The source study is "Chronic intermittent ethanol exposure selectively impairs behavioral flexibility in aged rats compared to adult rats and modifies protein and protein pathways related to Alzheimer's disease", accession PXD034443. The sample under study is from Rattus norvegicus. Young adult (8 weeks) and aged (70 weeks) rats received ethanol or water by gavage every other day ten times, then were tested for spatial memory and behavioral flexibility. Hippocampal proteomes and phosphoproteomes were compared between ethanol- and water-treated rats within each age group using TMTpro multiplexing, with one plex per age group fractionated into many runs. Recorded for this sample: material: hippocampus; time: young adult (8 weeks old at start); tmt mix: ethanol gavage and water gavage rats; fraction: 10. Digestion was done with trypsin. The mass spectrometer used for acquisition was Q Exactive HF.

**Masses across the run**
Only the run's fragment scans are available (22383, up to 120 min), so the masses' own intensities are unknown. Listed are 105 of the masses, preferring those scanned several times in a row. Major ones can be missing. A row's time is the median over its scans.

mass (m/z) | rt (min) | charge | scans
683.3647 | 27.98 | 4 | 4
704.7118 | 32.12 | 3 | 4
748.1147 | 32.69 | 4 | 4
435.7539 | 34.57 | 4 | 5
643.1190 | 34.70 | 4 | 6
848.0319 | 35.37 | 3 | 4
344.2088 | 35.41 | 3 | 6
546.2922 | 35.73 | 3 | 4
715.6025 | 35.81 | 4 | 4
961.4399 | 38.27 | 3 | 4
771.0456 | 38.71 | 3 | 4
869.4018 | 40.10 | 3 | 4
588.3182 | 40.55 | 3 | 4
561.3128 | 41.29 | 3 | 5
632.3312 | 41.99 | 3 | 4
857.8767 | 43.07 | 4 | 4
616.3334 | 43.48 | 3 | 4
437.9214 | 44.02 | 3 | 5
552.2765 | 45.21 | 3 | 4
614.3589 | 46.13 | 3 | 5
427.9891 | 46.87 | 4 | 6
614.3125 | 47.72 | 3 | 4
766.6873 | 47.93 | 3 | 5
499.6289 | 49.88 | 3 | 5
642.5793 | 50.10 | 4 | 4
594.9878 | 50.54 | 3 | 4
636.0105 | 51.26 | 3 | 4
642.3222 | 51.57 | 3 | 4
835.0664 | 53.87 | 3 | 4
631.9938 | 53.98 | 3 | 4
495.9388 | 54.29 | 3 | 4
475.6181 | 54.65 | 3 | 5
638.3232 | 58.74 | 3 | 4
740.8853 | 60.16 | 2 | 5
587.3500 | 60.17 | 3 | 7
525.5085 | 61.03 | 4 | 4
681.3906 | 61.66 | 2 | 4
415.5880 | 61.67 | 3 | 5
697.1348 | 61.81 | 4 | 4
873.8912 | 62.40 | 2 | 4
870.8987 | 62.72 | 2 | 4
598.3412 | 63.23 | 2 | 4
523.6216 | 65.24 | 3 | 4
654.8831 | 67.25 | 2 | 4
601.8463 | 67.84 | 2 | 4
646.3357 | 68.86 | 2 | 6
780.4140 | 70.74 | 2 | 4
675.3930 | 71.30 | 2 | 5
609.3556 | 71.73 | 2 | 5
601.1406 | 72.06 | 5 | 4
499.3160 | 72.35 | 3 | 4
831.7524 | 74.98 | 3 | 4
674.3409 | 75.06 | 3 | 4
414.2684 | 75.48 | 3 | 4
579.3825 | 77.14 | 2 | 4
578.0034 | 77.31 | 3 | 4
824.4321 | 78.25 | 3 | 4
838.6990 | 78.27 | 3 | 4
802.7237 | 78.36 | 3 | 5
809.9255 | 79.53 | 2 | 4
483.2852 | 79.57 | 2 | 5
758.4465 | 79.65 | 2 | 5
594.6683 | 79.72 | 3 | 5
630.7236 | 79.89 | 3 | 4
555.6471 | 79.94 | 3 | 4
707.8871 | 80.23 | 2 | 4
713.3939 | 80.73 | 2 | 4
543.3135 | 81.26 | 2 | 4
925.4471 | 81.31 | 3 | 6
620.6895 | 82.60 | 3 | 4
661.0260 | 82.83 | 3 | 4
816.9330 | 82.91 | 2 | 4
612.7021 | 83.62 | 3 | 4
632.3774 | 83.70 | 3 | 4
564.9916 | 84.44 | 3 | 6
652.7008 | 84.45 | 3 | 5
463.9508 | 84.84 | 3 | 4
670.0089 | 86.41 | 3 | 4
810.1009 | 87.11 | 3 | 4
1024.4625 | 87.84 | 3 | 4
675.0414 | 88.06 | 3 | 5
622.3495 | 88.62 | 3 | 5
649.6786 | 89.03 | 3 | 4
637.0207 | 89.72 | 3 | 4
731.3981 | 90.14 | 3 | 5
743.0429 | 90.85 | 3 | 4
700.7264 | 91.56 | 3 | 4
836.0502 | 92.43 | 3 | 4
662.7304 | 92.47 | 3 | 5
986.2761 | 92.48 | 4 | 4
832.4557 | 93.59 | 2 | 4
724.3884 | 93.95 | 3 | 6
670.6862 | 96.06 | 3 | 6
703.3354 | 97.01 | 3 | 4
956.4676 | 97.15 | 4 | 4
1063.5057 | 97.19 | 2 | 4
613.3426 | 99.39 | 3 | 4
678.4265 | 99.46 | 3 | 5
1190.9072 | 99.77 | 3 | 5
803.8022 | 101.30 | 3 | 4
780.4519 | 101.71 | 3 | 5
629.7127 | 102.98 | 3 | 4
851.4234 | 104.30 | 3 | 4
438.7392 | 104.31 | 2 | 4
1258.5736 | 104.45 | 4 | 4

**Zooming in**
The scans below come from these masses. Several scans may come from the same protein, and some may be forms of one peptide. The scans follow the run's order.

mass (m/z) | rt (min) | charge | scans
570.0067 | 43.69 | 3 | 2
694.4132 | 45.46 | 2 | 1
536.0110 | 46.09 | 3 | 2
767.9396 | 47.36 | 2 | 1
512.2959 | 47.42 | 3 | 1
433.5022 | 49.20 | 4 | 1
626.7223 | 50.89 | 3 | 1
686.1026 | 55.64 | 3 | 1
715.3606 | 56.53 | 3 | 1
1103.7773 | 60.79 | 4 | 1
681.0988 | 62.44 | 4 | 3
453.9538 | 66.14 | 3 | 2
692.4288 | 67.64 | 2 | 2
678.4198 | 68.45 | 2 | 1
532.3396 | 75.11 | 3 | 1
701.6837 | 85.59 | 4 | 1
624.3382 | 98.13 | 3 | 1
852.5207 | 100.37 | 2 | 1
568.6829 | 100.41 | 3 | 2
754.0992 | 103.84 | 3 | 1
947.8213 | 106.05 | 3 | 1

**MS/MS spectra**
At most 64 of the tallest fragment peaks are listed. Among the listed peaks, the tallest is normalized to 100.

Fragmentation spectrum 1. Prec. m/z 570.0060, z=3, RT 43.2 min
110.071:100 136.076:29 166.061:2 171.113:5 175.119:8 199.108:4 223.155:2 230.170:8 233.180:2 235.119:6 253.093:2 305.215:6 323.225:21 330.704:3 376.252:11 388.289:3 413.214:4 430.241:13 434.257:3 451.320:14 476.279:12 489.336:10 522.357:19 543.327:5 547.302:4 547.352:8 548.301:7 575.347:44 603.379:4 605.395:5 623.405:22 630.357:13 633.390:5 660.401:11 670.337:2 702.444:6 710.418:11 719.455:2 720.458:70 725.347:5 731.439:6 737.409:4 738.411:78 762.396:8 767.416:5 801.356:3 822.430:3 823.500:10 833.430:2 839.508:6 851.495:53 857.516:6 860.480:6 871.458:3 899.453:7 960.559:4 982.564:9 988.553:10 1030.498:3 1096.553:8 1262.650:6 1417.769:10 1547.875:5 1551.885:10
Possible identities:
* [TMTpro]-GNVYIHPTAK[TMTpro] (prob. 99%)
From: Mannose-1-phosphate guanylyltransferase regulatory subunit alpha (Gmppa, Q5XIC1)
Fragment matches:
110.071  imm(H)
136.076  imm(Y)
171.113  int. PT-CO
199.108  int. PT
235.119  int. HP
305.215  whole tag
451.320  y(1)
476.279  b(2)
522.357  y(2)
547.352  a(3)
575.347  b(3)
605.395  y(3)-H2O
623.405  y(3)
702.444  y(4)-H2O
710.418  a(4)
720.458  y(4)
738.411  b(4)
823.500  a(5)
839.508  y(5)-H2O
851.495  b(5)
857.516  y(5)
960.559  a(6)
988.553  b(6)

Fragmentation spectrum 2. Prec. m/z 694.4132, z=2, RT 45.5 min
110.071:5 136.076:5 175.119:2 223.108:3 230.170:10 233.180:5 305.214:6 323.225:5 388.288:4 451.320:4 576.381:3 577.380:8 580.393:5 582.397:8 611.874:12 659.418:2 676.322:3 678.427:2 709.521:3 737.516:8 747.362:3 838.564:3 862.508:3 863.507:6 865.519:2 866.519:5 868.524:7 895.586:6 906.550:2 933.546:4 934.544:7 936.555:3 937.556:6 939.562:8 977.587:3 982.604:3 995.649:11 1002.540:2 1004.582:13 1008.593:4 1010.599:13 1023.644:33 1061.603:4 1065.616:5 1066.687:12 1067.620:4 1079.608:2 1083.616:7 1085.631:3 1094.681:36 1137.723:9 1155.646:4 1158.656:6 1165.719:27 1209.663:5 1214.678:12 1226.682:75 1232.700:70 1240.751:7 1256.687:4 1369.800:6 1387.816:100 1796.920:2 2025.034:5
Possible identities:
* [TMTpro]-K[TMTpro]TGQAAGF (prob. 99%)
From: Cytochrome c, somatic (Cycs, P62898)
Fragment matches:
223.108  y(2)
305.214  whole tag
611.874  b(7)²⁺
709.521  a(1)
737.516  b(1)
838.564  b(2)
895.586  b(3)
995.649  a(4)
1023.644  b(4)
1066.687  a(5)
1094.681  b(5)
1137.723  a(6)
1165.719  b(6)
1387.816  p

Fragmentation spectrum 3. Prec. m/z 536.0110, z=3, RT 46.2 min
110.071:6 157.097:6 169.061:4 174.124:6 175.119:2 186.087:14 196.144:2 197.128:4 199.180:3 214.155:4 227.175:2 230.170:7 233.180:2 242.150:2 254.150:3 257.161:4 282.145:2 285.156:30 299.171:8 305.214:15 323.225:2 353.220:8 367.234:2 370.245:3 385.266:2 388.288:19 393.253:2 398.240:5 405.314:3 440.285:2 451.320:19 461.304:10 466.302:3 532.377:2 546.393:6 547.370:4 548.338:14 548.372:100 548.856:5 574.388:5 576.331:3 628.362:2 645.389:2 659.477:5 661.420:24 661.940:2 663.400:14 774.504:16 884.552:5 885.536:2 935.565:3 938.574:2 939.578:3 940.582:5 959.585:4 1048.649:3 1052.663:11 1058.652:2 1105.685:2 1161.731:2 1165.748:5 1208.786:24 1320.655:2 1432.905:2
Possible identities:
* VGQLLK[TMTpro]DPK[TMTpro] (prob. 99%)
From: ATP synthase peripheral stalk subunit OSCP, mitochondrial (Atp5po, Q06647)
Fragment matches:
157.097  b(2)
186.087  int. GQ
199.180  int. LL-CO
214.155  int. QL-CO
227.175  int. LL
242.150  int. QL
257.161  a(3)
285.156  b(3)
299.171  int. GQL
305.214  whole tag
370.245  a(4)
398.240  b(4)
451.320  y(1)
546.393  int. LK[TMTpro]
548.338  int. K[TMTpro]D
548.372  y(2)
645.389  y(3)-H2O
659.477  int. LLK[TMTpro]
661.420  int. LK[TMTpro]D
663.400  y(3)
774.504  int. LLK[TMTpro]D
1058.652  b(7)
1208.786  y(5)
1432.905  y(7)-NH3

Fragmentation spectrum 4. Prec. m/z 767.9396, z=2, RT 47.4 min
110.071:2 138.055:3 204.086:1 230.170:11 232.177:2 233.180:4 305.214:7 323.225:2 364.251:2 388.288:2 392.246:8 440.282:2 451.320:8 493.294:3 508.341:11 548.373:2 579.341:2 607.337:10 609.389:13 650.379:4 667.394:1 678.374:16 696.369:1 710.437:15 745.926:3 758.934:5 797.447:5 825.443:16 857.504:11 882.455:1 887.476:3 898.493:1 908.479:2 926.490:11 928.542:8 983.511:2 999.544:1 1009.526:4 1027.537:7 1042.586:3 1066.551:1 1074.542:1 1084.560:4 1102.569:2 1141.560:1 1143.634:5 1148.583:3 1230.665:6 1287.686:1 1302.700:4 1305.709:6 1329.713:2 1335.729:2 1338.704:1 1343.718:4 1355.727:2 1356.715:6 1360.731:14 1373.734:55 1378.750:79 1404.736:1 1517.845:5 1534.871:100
Possible identities:
* [TMTpro]-STNAFTTGK[TMTpro] (prob. 99%)
From: Gamma-aminobutyric acid receptor subunit alpha-5 (Gabra5, P19969)
Fragment matches:
305.214  whole tag
364.251  a(1)
392.246  b(1)
451.320  y(1)
493.294  b(2)
508.341  y(2)
579.341  a(3)
607.337  b(3)
609.389  y(3)
650.379  a(4)
678.374  b(4)
710.437  y(4)
758.934  p-H2O²⁺
797.447  a(5)
825.443  b(5)
857.504  y(5)
898.493  a(6)
908.479  b(6)-H2O
926.490  b(6)
928.542  y(6)
999.544  a(7)
1009.526  b(7)-H2O
1027.537  b(7)
1042.586  y(7)
1066.551  b(8)-H2O
1084.560  b(8)
1143.634  y(8)
1534.871  p

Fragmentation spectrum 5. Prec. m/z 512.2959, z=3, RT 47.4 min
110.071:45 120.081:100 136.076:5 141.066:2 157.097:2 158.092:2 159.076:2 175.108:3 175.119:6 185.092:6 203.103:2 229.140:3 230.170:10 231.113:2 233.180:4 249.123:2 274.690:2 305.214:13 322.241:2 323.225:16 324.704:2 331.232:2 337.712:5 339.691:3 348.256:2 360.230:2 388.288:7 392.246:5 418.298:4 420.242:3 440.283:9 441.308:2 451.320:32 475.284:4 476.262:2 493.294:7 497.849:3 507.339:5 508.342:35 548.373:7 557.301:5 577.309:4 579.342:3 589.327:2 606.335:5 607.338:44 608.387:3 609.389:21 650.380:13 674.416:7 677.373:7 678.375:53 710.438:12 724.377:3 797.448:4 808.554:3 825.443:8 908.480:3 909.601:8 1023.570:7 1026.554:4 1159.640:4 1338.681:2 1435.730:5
Same neutral mass as scan 4, at another charge and at about the same time. Shared peaks include scan 4's b(2), b(3), b(4), b(5), y(1), y(2), y(3) and y(4).
Possible identities:
* [TMTpro]-STNAFTTGK[TMTpro] (prob. 99%)
From: Gamma-aminobutyric acid receptor subunit alpha-5 (Gabra5, P19969)
Fragment matches:
120.081  imm(F)
141.066  int. TG-H2O
159.076  int. TG
175.108  int. TT-CO
185.092  int. TT-H2O
203.103  int. TT
231.113  int. FT-H2O
249.123  int. FT
305.214  whole tag
392.246  b(1)
451.320  y(1)
475.284  b(2)-H2O
493.294  b(2)
508.342  y(2)
579.342  a(3)
589.327  b(3)-H2O
607.338  b(3)
609.389  y(3)
650.380  a(4)
678.375  b(4)
710.438  y(4)
797.448  a(5)
825.443  b(5)
908.480  b(6)-H2O

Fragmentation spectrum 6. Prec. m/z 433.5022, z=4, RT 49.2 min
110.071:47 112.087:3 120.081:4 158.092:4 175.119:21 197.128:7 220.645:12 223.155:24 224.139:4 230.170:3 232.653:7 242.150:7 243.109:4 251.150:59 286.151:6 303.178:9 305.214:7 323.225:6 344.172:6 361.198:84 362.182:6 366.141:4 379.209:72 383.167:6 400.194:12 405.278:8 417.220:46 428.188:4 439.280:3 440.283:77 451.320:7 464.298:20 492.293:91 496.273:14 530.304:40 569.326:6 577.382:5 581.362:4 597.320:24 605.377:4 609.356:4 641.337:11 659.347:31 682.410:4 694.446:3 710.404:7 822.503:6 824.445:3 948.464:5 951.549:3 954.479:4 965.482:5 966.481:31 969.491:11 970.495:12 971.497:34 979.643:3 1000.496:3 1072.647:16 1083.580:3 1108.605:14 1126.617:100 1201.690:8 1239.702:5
Possible identities:
* [TMTpro]-HLQIIYEINQR (prob. 99%)
From: Glycogen phosphorylase, muscle form (Pygm, P09812)
Fragment matches:
110.071  imm(H)
112.087  imm(R-NH3)
158.092  y(1)-NH3
175.119  y(1)
286.151  y(2)-NH3
303.178  y(2)
305.214  whole tag
400.194  y(3)-NH3
417.220  y(3)
530.304  y(4)
641.337  y(5)-H2O
659.347  y(5)
1072.647  b(6)
1201.690  b(7)

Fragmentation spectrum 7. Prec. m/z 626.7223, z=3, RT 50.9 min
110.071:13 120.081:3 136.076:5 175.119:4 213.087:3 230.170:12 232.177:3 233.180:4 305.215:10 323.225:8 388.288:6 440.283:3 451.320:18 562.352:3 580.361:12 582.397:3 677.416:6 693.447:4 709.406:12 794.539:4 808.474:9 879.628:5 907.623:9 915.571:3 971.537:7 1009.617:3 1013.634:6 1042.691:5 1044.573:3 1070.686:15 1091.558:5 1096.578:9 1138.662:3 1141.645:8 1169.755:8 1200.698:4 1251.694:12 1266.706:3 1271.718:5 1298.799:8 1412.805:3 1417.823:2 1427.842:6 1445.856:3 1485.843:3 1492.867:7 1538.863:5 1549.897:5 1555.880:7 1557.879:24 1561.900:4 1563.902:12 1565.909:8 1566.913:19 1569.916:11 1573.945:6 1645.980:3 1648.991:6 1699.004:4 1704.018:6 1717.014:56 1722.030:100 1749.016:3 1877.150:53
Possible identities:
* [TMTpro]-K[TMTpro]GLYVEEK[TMTpro] (prob. 99%)
From: Elongation factor-like GTPase 1 (Efl1, A6JCK4)
Fragment matches:
136.076  imm(Y)
305.215  whole tag
451.320  y(1)
562.352  y(2)-H2O
580.361  y(2)
709.406  y(3)
794.539  b(2)
808.474  y(4)
879.628  a(3)
907.623  b(3)
971.537  y(5)
1042.691  a(4)
1070.686  b(4)
1141.645  y(7)
1169.755  b(5)
1298.799  b(6)
1427.842  b(7)

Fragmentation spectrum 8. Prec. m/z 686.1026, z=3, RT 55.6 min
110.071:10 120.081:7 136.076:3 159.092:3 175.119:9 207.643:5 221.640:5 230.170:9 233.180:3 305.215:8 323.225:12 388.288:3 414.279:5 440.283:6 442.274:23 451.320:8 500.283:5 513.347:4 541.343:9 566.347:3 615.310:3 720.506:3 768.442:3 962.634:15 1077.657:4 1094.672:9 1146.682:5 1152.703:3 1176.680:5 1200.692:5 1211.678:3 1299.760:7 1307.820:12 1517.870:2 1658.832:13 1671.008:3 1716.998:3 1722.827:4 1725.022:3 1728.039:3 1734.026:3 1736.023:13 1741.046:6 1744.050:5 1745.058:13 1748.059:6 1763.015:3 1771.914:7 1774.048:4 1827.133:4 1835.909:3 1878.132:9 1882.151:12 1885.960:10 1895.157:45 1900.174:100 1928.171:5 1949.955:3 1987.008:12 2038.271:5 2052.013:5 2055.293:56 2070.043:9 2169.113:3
Possible identities:
* [TMTpro]-K[TMTpro]LEDLELK[TMTpro]R (prob. 90%)
From: Serine/threonine-protein phosphatase 2A 56 kDa regulatory subunit (Ppp2r5e, A0ABK0LBC2)
Fragment matches:
175.119  y(1)
305.215  whole tag
720.506  y(3)
962.634  y(5)
1077.657  y(6)
1094.672  b(4)

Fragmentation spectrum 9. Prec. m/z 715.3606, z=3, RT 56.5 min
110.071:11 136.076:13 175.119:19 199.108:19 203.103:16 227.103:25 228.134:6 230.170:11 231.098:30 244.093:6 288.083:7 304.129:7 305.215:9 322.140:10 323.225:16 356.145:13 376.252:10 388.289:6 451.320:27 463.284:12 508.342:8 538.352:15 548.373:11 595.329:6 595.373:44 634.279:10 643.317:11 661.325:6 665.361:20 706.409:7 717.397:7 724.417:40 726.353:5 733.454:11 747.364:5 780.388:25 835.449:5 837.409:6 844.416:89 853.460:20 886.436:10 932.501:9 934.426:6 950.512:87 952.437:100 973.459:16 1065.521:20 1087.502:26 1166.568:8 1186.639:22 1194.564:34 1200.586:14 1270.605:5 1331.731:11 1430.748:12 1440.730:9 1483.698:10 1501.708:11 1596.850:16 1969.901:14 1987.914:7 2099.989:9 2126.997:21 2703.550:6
Possible identities:
* [TMTpro]-ASMADGDLEPEEGSK[TMTpro] (prob. 99%)
From: non-specific serine/threonine protein kinase (Ttbk1, A0A8I5ZQS3)
Fragment matches:
199.108  int. EP-CO
227.103  int. EP
244.093  int. ADG
288.083  int. DGD
305.215  whole tag
356.145  int. EPE
376.252  b(1)
451.320  y(1)
463.284  b(2)
538.352  y(2)
595.373  y(3)
665.361  b(4)
706.409  y(4)-H2O
724.417  y(4)
780.388  b(5)
835.449  y(5)-H2O
837.409  b(6)
853.460  y(5)
932.501  y(6)-H2O
934.426  b(7)-H2O
950.512  y(6)
952.437  b(7)
1065.521  b(8)
1166.568  a(9)
1194.564  b(9)

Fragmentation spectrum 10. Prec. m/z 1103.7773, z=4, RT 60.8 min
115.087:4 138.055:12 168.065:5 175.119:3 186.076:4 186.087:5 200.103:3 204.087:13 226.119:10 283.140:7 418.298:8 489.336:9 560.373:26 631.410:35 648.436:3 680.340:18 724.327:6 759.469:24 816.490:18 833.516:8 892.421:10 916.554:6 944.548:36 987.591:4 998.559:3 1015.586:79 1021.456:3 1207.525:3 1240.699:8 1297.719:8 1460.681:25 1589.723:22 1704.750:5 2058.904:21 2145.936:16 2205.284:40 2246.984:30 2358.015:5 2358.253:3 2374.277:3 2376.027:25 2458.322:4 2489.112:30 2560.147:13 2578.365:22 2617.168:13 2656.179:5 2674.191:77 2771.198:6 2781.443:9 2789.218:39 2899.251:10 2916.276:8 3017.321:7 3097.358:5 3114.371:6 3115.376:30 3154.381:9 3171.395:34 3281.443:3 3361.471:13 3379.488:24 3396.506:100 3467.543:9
Possible identities:
* [TMTpro]-LAAAQGQAPQGPTQDGGALETSPQEDEPRGEEPDMTSVSR (prob. 99%)
From: Elongation factor-like GTPase 1 (Efl1, A6JCK4)
Fragment matches:
175.119  y(1)
186.087  int. QG
200.103  int. AQ
226.119  int. PQ
283.140  int. PQG
418.298  b(1)
489.336  b(2)
560.373  b(3)
631.410  b(4)
680.340  y(6)
759.469  b(5)
816.490  b(6)
892.421  y(8)
916.554  a(7)
944.548  b(7)
987.591  a(8)
998.559  b(8)-NH3
1015.586  b(8)
1021.456  y(9)
1207.525  y(11)
1240.699  b(10)
1297.719  b(11)
1460.681  y(13)
1589.723  y(14)
1704.750  y(15)
2058.904  y(18)
2145.936  y(19)
2246.984  y(20)
2358.015  y(21)-H2O
2376.027  y(21)
2489.112  y(22)
2560.147  y(23)
2617.168  y(24)
2656.179  y(25)-H2O
2674.191  y(25)
2771.198  y(26)-H2O
2789.218  y(26)
2899.251  y(27)-H2O
3097.358  y(29)-H2O
3115.376  y(29)
3154.381  y(30)-H2O
3379.488  y(32)-H2O

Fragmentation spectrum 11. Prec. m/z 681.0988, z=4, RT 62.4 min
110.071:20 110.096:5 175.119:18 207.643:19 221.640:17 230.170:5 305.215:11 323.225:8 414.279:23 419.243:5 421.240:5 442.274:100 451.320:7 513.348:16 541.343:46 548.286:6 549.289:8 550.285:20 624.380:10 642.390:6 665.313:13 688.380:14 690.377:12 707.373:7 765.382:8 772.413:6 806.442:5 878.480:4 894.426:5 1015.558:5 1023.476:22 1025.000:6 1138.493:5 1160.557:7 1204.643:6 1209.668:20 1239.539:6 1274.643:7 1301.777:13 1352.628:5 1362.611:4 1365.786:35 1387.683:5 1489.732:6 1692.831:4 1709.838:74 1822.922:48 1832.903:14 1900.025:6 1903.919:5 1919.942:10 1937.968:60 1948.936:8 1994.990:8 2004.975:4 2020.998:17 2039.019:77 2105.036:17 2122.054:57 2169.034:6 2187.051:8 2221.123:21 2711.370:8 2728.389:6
Possible identities: unassigned

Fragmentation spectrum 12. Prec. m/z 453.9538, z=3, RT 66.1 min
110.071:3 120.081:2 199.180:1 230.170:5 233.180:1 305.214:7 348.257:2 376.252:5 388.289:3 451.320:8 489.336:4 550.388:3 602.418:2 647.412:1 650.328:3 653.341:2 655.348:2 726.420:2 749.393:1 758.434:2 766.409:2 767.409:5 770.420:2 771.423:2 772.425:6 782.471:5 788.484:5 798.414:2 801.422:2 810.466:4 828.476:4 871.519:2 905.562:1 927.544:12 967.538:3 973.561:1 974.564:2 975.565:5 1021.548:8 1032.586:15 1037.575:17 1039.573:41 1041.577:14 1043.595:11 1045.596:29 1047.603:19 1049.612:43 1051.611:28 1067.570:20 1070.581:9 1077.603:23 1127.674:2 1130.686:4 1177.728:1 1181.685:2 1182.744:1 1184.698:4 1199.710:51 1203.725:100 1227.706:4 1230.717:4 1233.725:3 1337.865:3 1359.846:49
Possible identities:
* [TMTpro]-AILGEVK[TMTpro], carrying a sodium ion in place of a proton (+21.982 Da) at an undetermined site (prob. 40%)
From: Elongation factor 1-gamma (Eef1g, Q68FR6), if the peptide is right
Fragment matches:
305.214  whole tag
348.257  a(1)
376.252  b(1)
451.320  y(1)
489.336  b(2)
550.388  y(2)
602.418  b(3)
758.434  y(4)
782.471  a(5)
810.466  b(5)
871.519  y(5)
1359.846  p

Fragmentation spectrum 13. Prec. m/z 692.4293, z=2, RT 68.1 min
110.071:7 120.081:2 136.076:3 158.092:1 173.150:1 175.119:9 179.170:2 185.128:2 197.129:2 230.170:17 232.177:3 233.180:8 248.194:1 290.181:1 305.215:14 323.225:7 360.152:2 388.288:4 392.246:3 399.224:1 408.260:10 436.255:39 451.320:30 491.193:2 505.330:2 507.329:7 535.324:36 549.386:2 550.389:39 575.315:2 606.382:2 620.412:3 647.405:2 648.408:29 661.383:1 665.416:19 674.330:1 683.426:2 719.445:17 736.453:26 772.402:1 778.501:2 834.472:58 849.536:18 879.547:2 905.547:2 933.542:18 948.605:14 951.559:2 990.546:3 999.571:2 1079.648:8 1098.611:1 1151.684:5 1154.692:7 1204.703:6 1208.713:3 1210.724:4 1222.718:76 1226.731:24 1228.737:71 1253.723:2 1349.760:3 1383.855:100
Possible identities:
* [TMTpro]-MVIADVK[TMTpro] (prob. 99%)
From: Alpha-1-inhibitor 3 (A1i3, P14046) (or a close relative)
Fragment matches:
185.128  int. IA
305.215  whole tag
399.224  int. VIAD
408.260  a(1)
436.255  b(1)
451.320  y(1)
507.329  a(2)
535.324  b(2)
550.389  y(2)
620.412  a(3)
647.405  y(3)-H2O
648.408  b(3)
665.416  y(3)
683.426  p-H2O²⁺
719.445  b(4)
736.453  y(4)
834.472  b(5)
849.536  y(5)
905.547  a(6)
933.542  b(6)
948.605  y(6)
1383.855  p

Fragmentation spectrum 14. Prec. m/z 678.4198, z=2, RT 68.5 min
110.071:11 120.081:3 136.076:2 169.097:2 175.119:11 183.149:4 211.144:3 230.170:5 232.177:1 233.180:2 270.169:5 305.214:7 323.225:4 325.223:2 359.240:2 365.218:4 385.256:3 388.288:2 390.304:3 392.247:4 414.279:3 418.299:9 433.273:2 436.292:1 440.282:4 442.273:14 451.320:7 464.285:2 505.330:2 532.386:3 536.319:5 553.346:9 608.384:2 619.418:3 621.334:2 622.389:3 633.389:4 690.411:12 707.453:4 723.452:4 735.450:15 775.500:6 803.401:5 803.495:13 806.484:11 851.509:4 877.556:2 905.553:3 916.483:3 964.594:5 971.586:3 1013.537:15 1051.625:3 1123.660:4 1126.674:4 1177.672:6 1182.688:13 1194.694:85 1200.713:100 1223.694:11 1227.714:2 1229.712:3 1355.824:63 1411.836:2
Possible identities:
* [TMTpro]-SLQGIPAPLR (prob. 99%)
From: Rabenosyn, RAB effector (Rbsn, D3ZL11)
Fragment matches:
175.119  y(1)
305.214  whole tag
385.256  y(3)
392.247  b(1)
505.330  b(2)
536.319  y(5)-NH3
553.346  y(5)
633.389  b(3)
690.411  b(4)
723.452  y(7)
775.500  a(5)
803.495  b(5)
851.509  y(8)
964.594  y(9)
971.586  b(7)

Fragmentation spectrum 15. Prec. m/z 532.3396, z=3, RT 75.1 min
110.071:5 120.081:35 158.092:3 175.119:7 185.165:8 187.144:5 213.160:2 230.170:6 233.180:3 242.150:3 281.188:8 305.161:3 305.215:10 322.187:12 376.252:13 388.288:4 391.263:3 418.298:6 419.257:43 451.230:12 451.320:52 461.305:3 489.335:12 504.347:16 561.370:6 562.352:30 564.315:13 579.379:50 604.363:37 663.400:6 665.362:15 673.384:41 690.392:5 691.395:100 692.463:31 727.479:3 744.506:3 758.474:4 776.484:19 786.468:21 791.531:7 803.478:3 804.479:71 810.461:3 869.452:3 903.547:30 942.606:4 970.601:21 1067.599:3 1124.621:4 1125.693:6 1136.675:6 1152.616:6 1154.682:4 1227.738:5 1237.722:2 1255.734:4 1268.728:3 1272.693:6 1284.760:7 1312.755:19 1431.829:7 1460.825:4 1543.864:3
Possible identities:
* [TMTpro]-AIDSIVIQK[TMTpro] (prob. 99%)
From: ABC-type oligopeptide transporter ABCB9 (Abcb9, Q9QYJ4)
Fragment matches:
185.165  int. IV-CO
213.160  int. IV
242.150  int. IQ
305.215  whole tag
376.252  b(1)
451.320  y(1)
489.335  b(2)
561.370  y(2)-H2O
562.352  y(2)-NH3
579.379  y(2)
604.363  b(3)
663.400  a(4)
673.384  b(4)-H2O
691.395  b(4)
692.463  y(3)
776.484  a(5)
786.468  b(5)-H2O
791.531  y(4)
804.479  b(5)
903.547  b(6)

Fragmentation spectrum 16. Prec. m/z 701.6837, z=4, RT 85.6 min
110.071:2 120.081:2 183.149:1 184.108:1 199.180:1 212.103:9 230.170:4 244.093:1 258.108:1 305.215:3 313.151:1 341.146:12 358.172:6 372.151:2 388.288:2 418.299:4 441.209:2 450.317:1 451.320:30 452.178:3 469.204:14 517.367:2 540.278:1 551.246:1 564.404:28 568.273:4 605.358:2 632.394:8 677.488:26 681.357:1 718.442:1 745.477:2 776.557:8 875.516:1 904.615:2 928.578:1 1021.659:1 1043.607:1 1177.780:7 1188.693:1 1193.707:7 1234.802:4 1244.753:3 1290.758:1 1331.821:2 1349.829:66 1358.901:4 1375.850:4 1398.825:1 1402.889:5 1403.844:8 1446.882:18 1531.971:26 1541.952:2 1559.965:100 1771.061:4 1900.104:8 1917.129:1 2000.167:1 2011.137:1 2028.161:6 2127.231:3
Possible identities:
* [TMTpro]-LVDIK[TMTpro]GDPIPNEQVLIK[TMTpro] (prob. 99%)
From: Alpha-1-inhibitor 3 (A1i3, P14046)
Fragment matches:
184.108  int. PN-CO
212.103  int. PN
244.093  int. NE
258.108  int. EQ
305.215  whole tag
341.146  int. PNE
372.151  int. NEQ
418.299  b(1)
451.320  y(1)
469.204  int. PNEQ
517.367  b(2)
564.404  y(2)
568.273  int. PNEQV
605.358  int. K[TMTpro]GD
632.394  b(3)
677.488  y(3)
681.357  int. PNEQVL
718.442  int. DIK[TMTpro]G
745.477  b(4)
776.557  y(4)
904.615  y(5)
1177.780  b(5)
1193.707  y(16)²⁺
1234.802  b(6)
1244.753  y(8)
1331.821  b(7)-H2O
1349.829  b(7)
1446.882  b(8)
1531.971  a(9)
1541.952  b(9)-H2O
1559.965  b(9)
1771.061  b(11)
1900.104  b(12)
2000.167  a(13)
2011.137  b(13)-NH3
2028.161  b(13)
2127.231  b(14)

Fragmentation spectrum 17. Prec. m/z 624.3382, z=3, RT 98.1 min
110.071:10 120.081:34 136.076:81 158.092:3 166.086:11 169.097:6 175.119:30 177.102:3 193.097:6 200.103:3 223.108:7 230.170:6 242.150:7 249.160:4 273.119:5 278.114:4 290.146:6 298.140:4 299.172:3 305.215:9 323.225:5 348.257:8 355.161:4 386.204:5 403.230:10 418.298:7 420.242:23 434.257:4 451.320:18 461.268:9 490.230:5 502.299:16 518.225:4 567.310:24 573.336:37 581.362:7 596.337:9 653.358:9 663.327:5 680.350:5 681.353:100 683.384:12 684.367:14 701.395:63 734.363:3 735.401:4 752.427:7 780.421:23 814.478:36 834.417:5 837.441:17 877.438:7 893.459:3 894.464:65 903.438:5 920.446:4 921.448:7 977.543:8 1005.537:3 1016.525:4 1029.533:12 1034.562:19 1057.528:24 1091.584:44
Possible identities:
* [TMTpro]-DFNVGGYIQAVLDR (prob. 99%)
From: Glycogen phosphorylase, muscle form (Pygm, P09812)
Fragment matches:
120.081  imm(F)
136.076  imm(Y)
158.092  y(1)-NH3
175.119  y(1)
200.103  int. QA
242.150  int. IQ
273.119  y(2)-NH3
278.114  int. GGY
290.146  y(2)
299.172  int. QAV
305.215  whole tag
386.204  y(3)-NH3
403.230  y(3)
420.242  b(1)
502.299  y(4)
567.310  b(2)
573.336  y(5)
653.358  a(3)
681.353  b(3)
683.384  y(6)-H2O
684.367  y(6)-NH3
701.395  y(6)
752.427  a(4)
780.421  b(4)
814.478  y(7)
837.441  b(5)
877.438  b(6)-NH3
894.464  b(6)
977.543  y(8)
1029.533  a(7)
1034.562  y(9)
1057.528  b(7)
1091.584  y(10)

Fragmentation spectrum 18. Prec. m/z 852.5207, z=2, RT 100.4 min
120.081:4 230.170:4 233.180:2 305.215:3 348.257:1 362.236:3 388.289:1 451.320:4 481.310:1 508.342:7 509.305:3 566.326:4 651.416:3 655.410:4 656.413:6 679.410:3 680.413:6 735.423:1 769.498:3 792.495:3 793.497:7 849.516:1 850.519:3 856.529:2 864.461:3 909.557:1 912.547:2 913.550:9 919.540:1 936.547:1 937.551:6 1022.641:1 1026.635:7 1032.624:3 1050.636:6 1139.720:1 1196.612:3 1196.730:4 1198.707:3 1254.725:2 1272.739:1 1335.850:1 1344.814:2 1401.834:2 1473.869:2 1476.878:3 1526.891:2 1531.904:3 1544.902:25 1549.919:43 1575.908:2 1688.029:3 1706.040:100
Possible identities:
* [TMTpro]-GFGLLGSIFGK[TMTpro] (prob. 90%)
From: Vitamin K epoxide reductase complex subunit 1-like protein 1 (Vkorc1l1, Q6TEK3)
Fragment matches:
120.081  imm(F)
305.215  whole tag
362.236  b(1)
451.320  y(1)
481.310  a(2)
508.342  y(2)
509.305  b(2)
566.326  b(3)
651.416  a(4)
655.410  y(3)
679.410  b(4)
792.495  b(5)
849.516  b(6)
912.547  y(6)
936.547  b(7)

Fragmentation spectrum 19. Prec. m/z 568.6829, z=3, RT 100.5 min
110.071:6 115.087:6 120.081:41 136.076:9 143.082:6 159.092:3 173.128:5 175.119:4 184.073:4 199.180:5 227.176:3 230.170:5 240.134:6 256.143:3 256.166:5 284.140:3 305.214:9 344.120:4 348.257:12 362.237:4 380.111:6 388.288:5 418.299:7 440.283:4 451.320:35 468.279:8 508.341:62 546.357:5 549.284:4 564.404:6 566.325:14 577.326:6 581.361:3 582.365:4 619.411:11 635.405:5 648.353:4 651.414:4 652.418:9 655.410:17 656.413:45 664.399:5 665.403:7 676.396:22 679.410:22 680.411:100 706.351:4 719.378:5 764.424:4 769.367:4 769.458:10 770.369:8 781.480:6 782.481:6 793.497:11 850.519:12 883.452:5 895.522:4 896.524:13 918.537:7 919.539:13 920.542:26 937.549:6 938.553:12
Same neutral mass as scan 18, in a different charge state and at about the same time. The peaks in common include that scan's b(1), b(3), b(4), y(1), y(2) and y(3).
Possible identities:
* [TMTpro]-GFGLLGSIFGK[TMTpro] (prob. 99%)
From: Vitamin K epoxide reductase complex subunit 1-like protein 1 (Vkorc1l1, Q6TEK3)
Fragment matches:
120.081  imm(F)
305.214  whole tag
362.237  b(1)
451.320  y(1)
508.341  y(2)
566.325  b(3)
651.414  a(4)
655.410  y(3)
679.410  b(4)
895.522  y(6)-NH3
918.537  b(7)-H2O

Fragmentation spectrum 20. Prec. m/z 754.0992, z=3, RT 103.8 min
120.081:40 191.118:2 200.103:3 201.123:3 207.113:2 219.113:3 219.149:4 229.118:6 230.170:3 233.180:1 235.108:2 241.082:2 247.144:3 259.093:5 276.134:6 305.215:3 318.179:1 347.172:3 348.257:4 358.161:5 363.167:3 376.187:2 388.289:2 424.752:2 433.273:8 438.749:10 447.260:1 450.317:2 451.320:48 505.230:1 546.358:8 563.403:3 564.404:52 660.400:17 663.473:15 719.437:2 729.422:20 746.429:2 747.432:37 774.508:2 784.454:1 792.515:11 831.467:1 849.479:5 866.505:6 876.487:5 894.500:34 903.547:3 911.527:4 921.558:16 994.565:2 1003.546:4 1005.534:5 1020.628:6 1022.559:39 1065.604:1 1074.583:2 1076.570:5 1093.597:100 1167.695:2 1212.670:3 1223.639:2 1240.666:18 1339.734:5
Possible identities:
* [TMTpro]-QINSFQAFVEEVLK[TMTpro] (prob. 99%)
From: Potassium channel tetramerization domain containing 21 (ENSRNOG00000071147, A0A8I6GJ26)
Fragment matches:
120.081  imm(F)
191.118  int. AF-CO
200.103  int. QA
201.123  int. VE-CO
207.113  int. SF-CO
219.113  int. AF
219.149  int. FV-CO
229.118  int. VE
235.108  int. SF
241.082  int. EE-H2O
247.144  int. FV
259.093  int. EE
276.134  int. FQ
305.215  whole tag
318.179  int. AFV
347.172  int. FQA
358.161  int. VEE
363.167  int. SFQ
376.187  int. FVE
433.273  b(1)
451.320  y(1)
505.230  int. FVEE
546.358  b(2)
564.404  y(2)
660.400  b(3)
663.473  y(3)
719.437  a(4)
729.422  b(4)-H2O
747.432  b(4)
774.508  y(4)-H2O
792.515  y(4)
866.505  a(5)
876.487  b(5)-H2O
894.500  b(5)
903.547  y(5)-H2O
921.558  y(5)
994.565  a(6)
1005.534  b(6)-NH3
1020.628  y(6)
1022.559  b(6)
1065.604  a(7)
1076.570  b(7)-NH3
1093.597  b(7)
1167.695  y(7)
1212.670  a(8)
1223.639  b(8)-NH3
1240.666  b(8)
1339.734  b(9)

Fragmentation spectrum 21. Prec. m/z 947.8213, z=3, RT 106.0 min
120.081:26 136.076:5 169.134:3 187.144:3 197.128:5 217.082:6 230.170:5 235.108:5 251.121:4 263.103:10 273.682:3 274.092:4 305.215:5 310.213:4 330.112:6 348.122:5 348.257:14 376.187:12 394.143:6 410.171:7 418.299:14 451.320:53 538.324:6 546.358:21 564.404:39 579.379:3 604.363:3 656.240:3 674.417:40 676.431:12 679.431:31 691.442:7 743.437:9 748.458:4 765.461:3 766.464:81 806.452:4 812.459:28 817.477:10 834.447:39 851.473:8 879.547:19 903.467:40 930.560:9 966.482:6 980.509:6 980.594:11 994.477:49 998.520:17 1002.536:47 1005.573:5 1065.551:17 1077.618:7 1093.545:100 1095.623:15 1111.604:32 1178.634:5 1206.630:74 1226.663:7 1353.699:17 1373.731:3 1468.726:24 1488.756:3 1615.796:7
Possible identities:
* [TMTpro]-LQQC[Carbamidomethyl]C[Carbamidomethyl]VIFDFMDTLSDLK[TMTpro] (prob. 99%)
From: Serine/threonine-protein phosphatase 2A 56 kDa regulatory subunit (Ppp2r5e, A0ABK0LBC2)
Fragment matches:
120.081  imm(F)
217.082  int. DT
235.108  int. FD-CO
263.103  int. FD
305.215  whole tag
330.112  int. MDT-H2O
348.122  int. MDT
376.187  int. IFD
394.143  int. DFM
410.171  int. FDF
418.299  b(1)
451.320  y(1)
546.358  b(2)
564.404  y(2)
674.417  b(3)
679.431  y(3)
748.458  y(4)-H2O
766.464  y(4)
806.452  a(4)
834.447  b(4)
879.547  y(5)
966.482  a(5)
980.594  y(6)
994.477  b(5)
1065.551  a(6)
1077.618  y(7)-H2O
1093.545  b(6)
1095.623  y(7)
1178.634  a(7)
1206.630  b(7)
1226.663  y(8)
1353.699  b(8)
1373.731  y(9)
1468.726  b(9)
1488.756  y(10)
1615.796  b(10)

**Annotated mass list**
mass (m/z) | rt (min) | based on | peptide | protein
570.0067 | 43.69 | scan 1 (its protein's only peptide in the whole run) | [TMTpro]-GNVYIHPTAK[TMTpro] | Gmppa (rests on one peptide)
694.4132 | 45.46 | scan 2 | [TMTpro]-K[TMTpro]TGQAAGF | Cycs
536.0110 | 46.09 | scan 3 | VGQLLK[TMTpro]DPK[TMTpro] | Atp5po
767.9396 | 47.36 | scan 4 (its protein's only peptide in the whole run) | [TMTpro]-STNAFTTGK[TMTpro] | Gabra5 (rests on one peptide)
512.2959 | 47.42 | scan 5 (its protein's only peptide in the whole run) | [TMTpro]-STNAFTTGK[TMTpro] | Gabra5 (rests on one peptide)
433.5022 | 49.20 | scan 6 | [TMTpro]-HLQIIYEINQR | Pygm
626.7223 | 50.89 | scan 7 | [TMTpro]-K[TMTpro]GLYVEEK[TMTpro] | Efl1
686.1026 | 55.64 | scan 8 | [TMTpro]-K[TMTpro]LEDLELK[TMTpro]R | Ppp2r5e
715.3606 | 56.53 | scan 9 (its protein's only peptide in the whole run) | [TMTpro]-ASMADGDLEPEEGSK[TMTpro] | Ttbk1 (rests on one peptide)
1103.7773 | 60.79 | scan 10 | [TMTpro]-LAAAQGQAPQGPTQDGGALETSPQEDEPRGEEPDMTSVSR | Efl1
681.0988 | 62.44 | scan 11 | not assigned | -
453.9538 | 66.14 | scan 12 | [TMTpro]-AILGEVK[TMTpro] plus a sodium ion in place of a proton (+21.982 Da), site not determined (only a guess) | Eef1g, if the peptide is right
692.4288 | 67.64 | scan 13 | [TMTpro]-MVIADVK[TMTpro] | A1i3 (or a close relative)
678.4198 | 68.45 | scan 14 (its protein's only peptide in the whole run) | [TMTpro]-SLQGIPAPLR | Rbsn (rests on one peptide)
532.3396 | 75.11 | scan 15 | [TMTpro]-AIDSIVIQK[TMTpro] | Abcb9
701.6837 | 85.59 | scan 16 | [TMTpro]-LVDIK[TMTpro]GDPIPNEQVLIK[TMTpro] | A1i3
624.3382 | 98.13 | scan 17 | [TMTpro]-DFNVGGYIQAVLDR | Pygm
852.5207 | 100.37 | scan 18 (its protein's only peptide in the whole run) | [TMTpro]-GFGLLGSIFGK[TMTpro] | Vkorc1l1 (rests on one peptide)
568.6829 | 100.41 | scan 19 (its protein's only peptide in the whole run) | [TMTpro]-GFGLLGSIFGK[TMTpro] | Vkorc1l1 (rests on one peptide)
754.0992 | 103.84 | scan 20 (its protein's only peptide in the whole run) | [TMTpro]-QINSFQAFVEEVLK[TMTpro] | Potassium channel tetramerization domain containing 21 (A0A8I6GJ26) (rests on one peptide)
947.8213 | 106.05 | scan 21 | [TMTpro]-LQQC[Carbamidomethyl]C[Carbamidomethyl]VIFDFMDTLSDLK[TMTpro] | Ppp2r5e

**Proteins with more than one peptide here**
- Scans 6 and 17: 2 peptides of Glycogen phosphorylase, muscle form (Pygm, P09812). These scans cover residues 257-270 and 400-410 of its 842 residues.
- Scans 7 and 10: 2 peptides of Elongation factor-like GTPase 1 (Efl1, A6JCK4). These scans cover residues 453-492 and 1105-1112 of its 1127 residues.
- Scans 8 and 21: 2 peptides of Serine/threonine-protein phosphatase 2A 56 kDa regulatory subunit (Ppp2r5e, A0ABK0LBC2). These scans cover residues 67-84 and 449-457 of its 496 residues.
- Scans 13 and 16: 2 peptides of Alpha-1-inhibitor 3 (A1i3, P14046). These scans cover residues 369-385 and 1381-1387 of its 1477 residues. 1 of the peptides could also come from a close relative.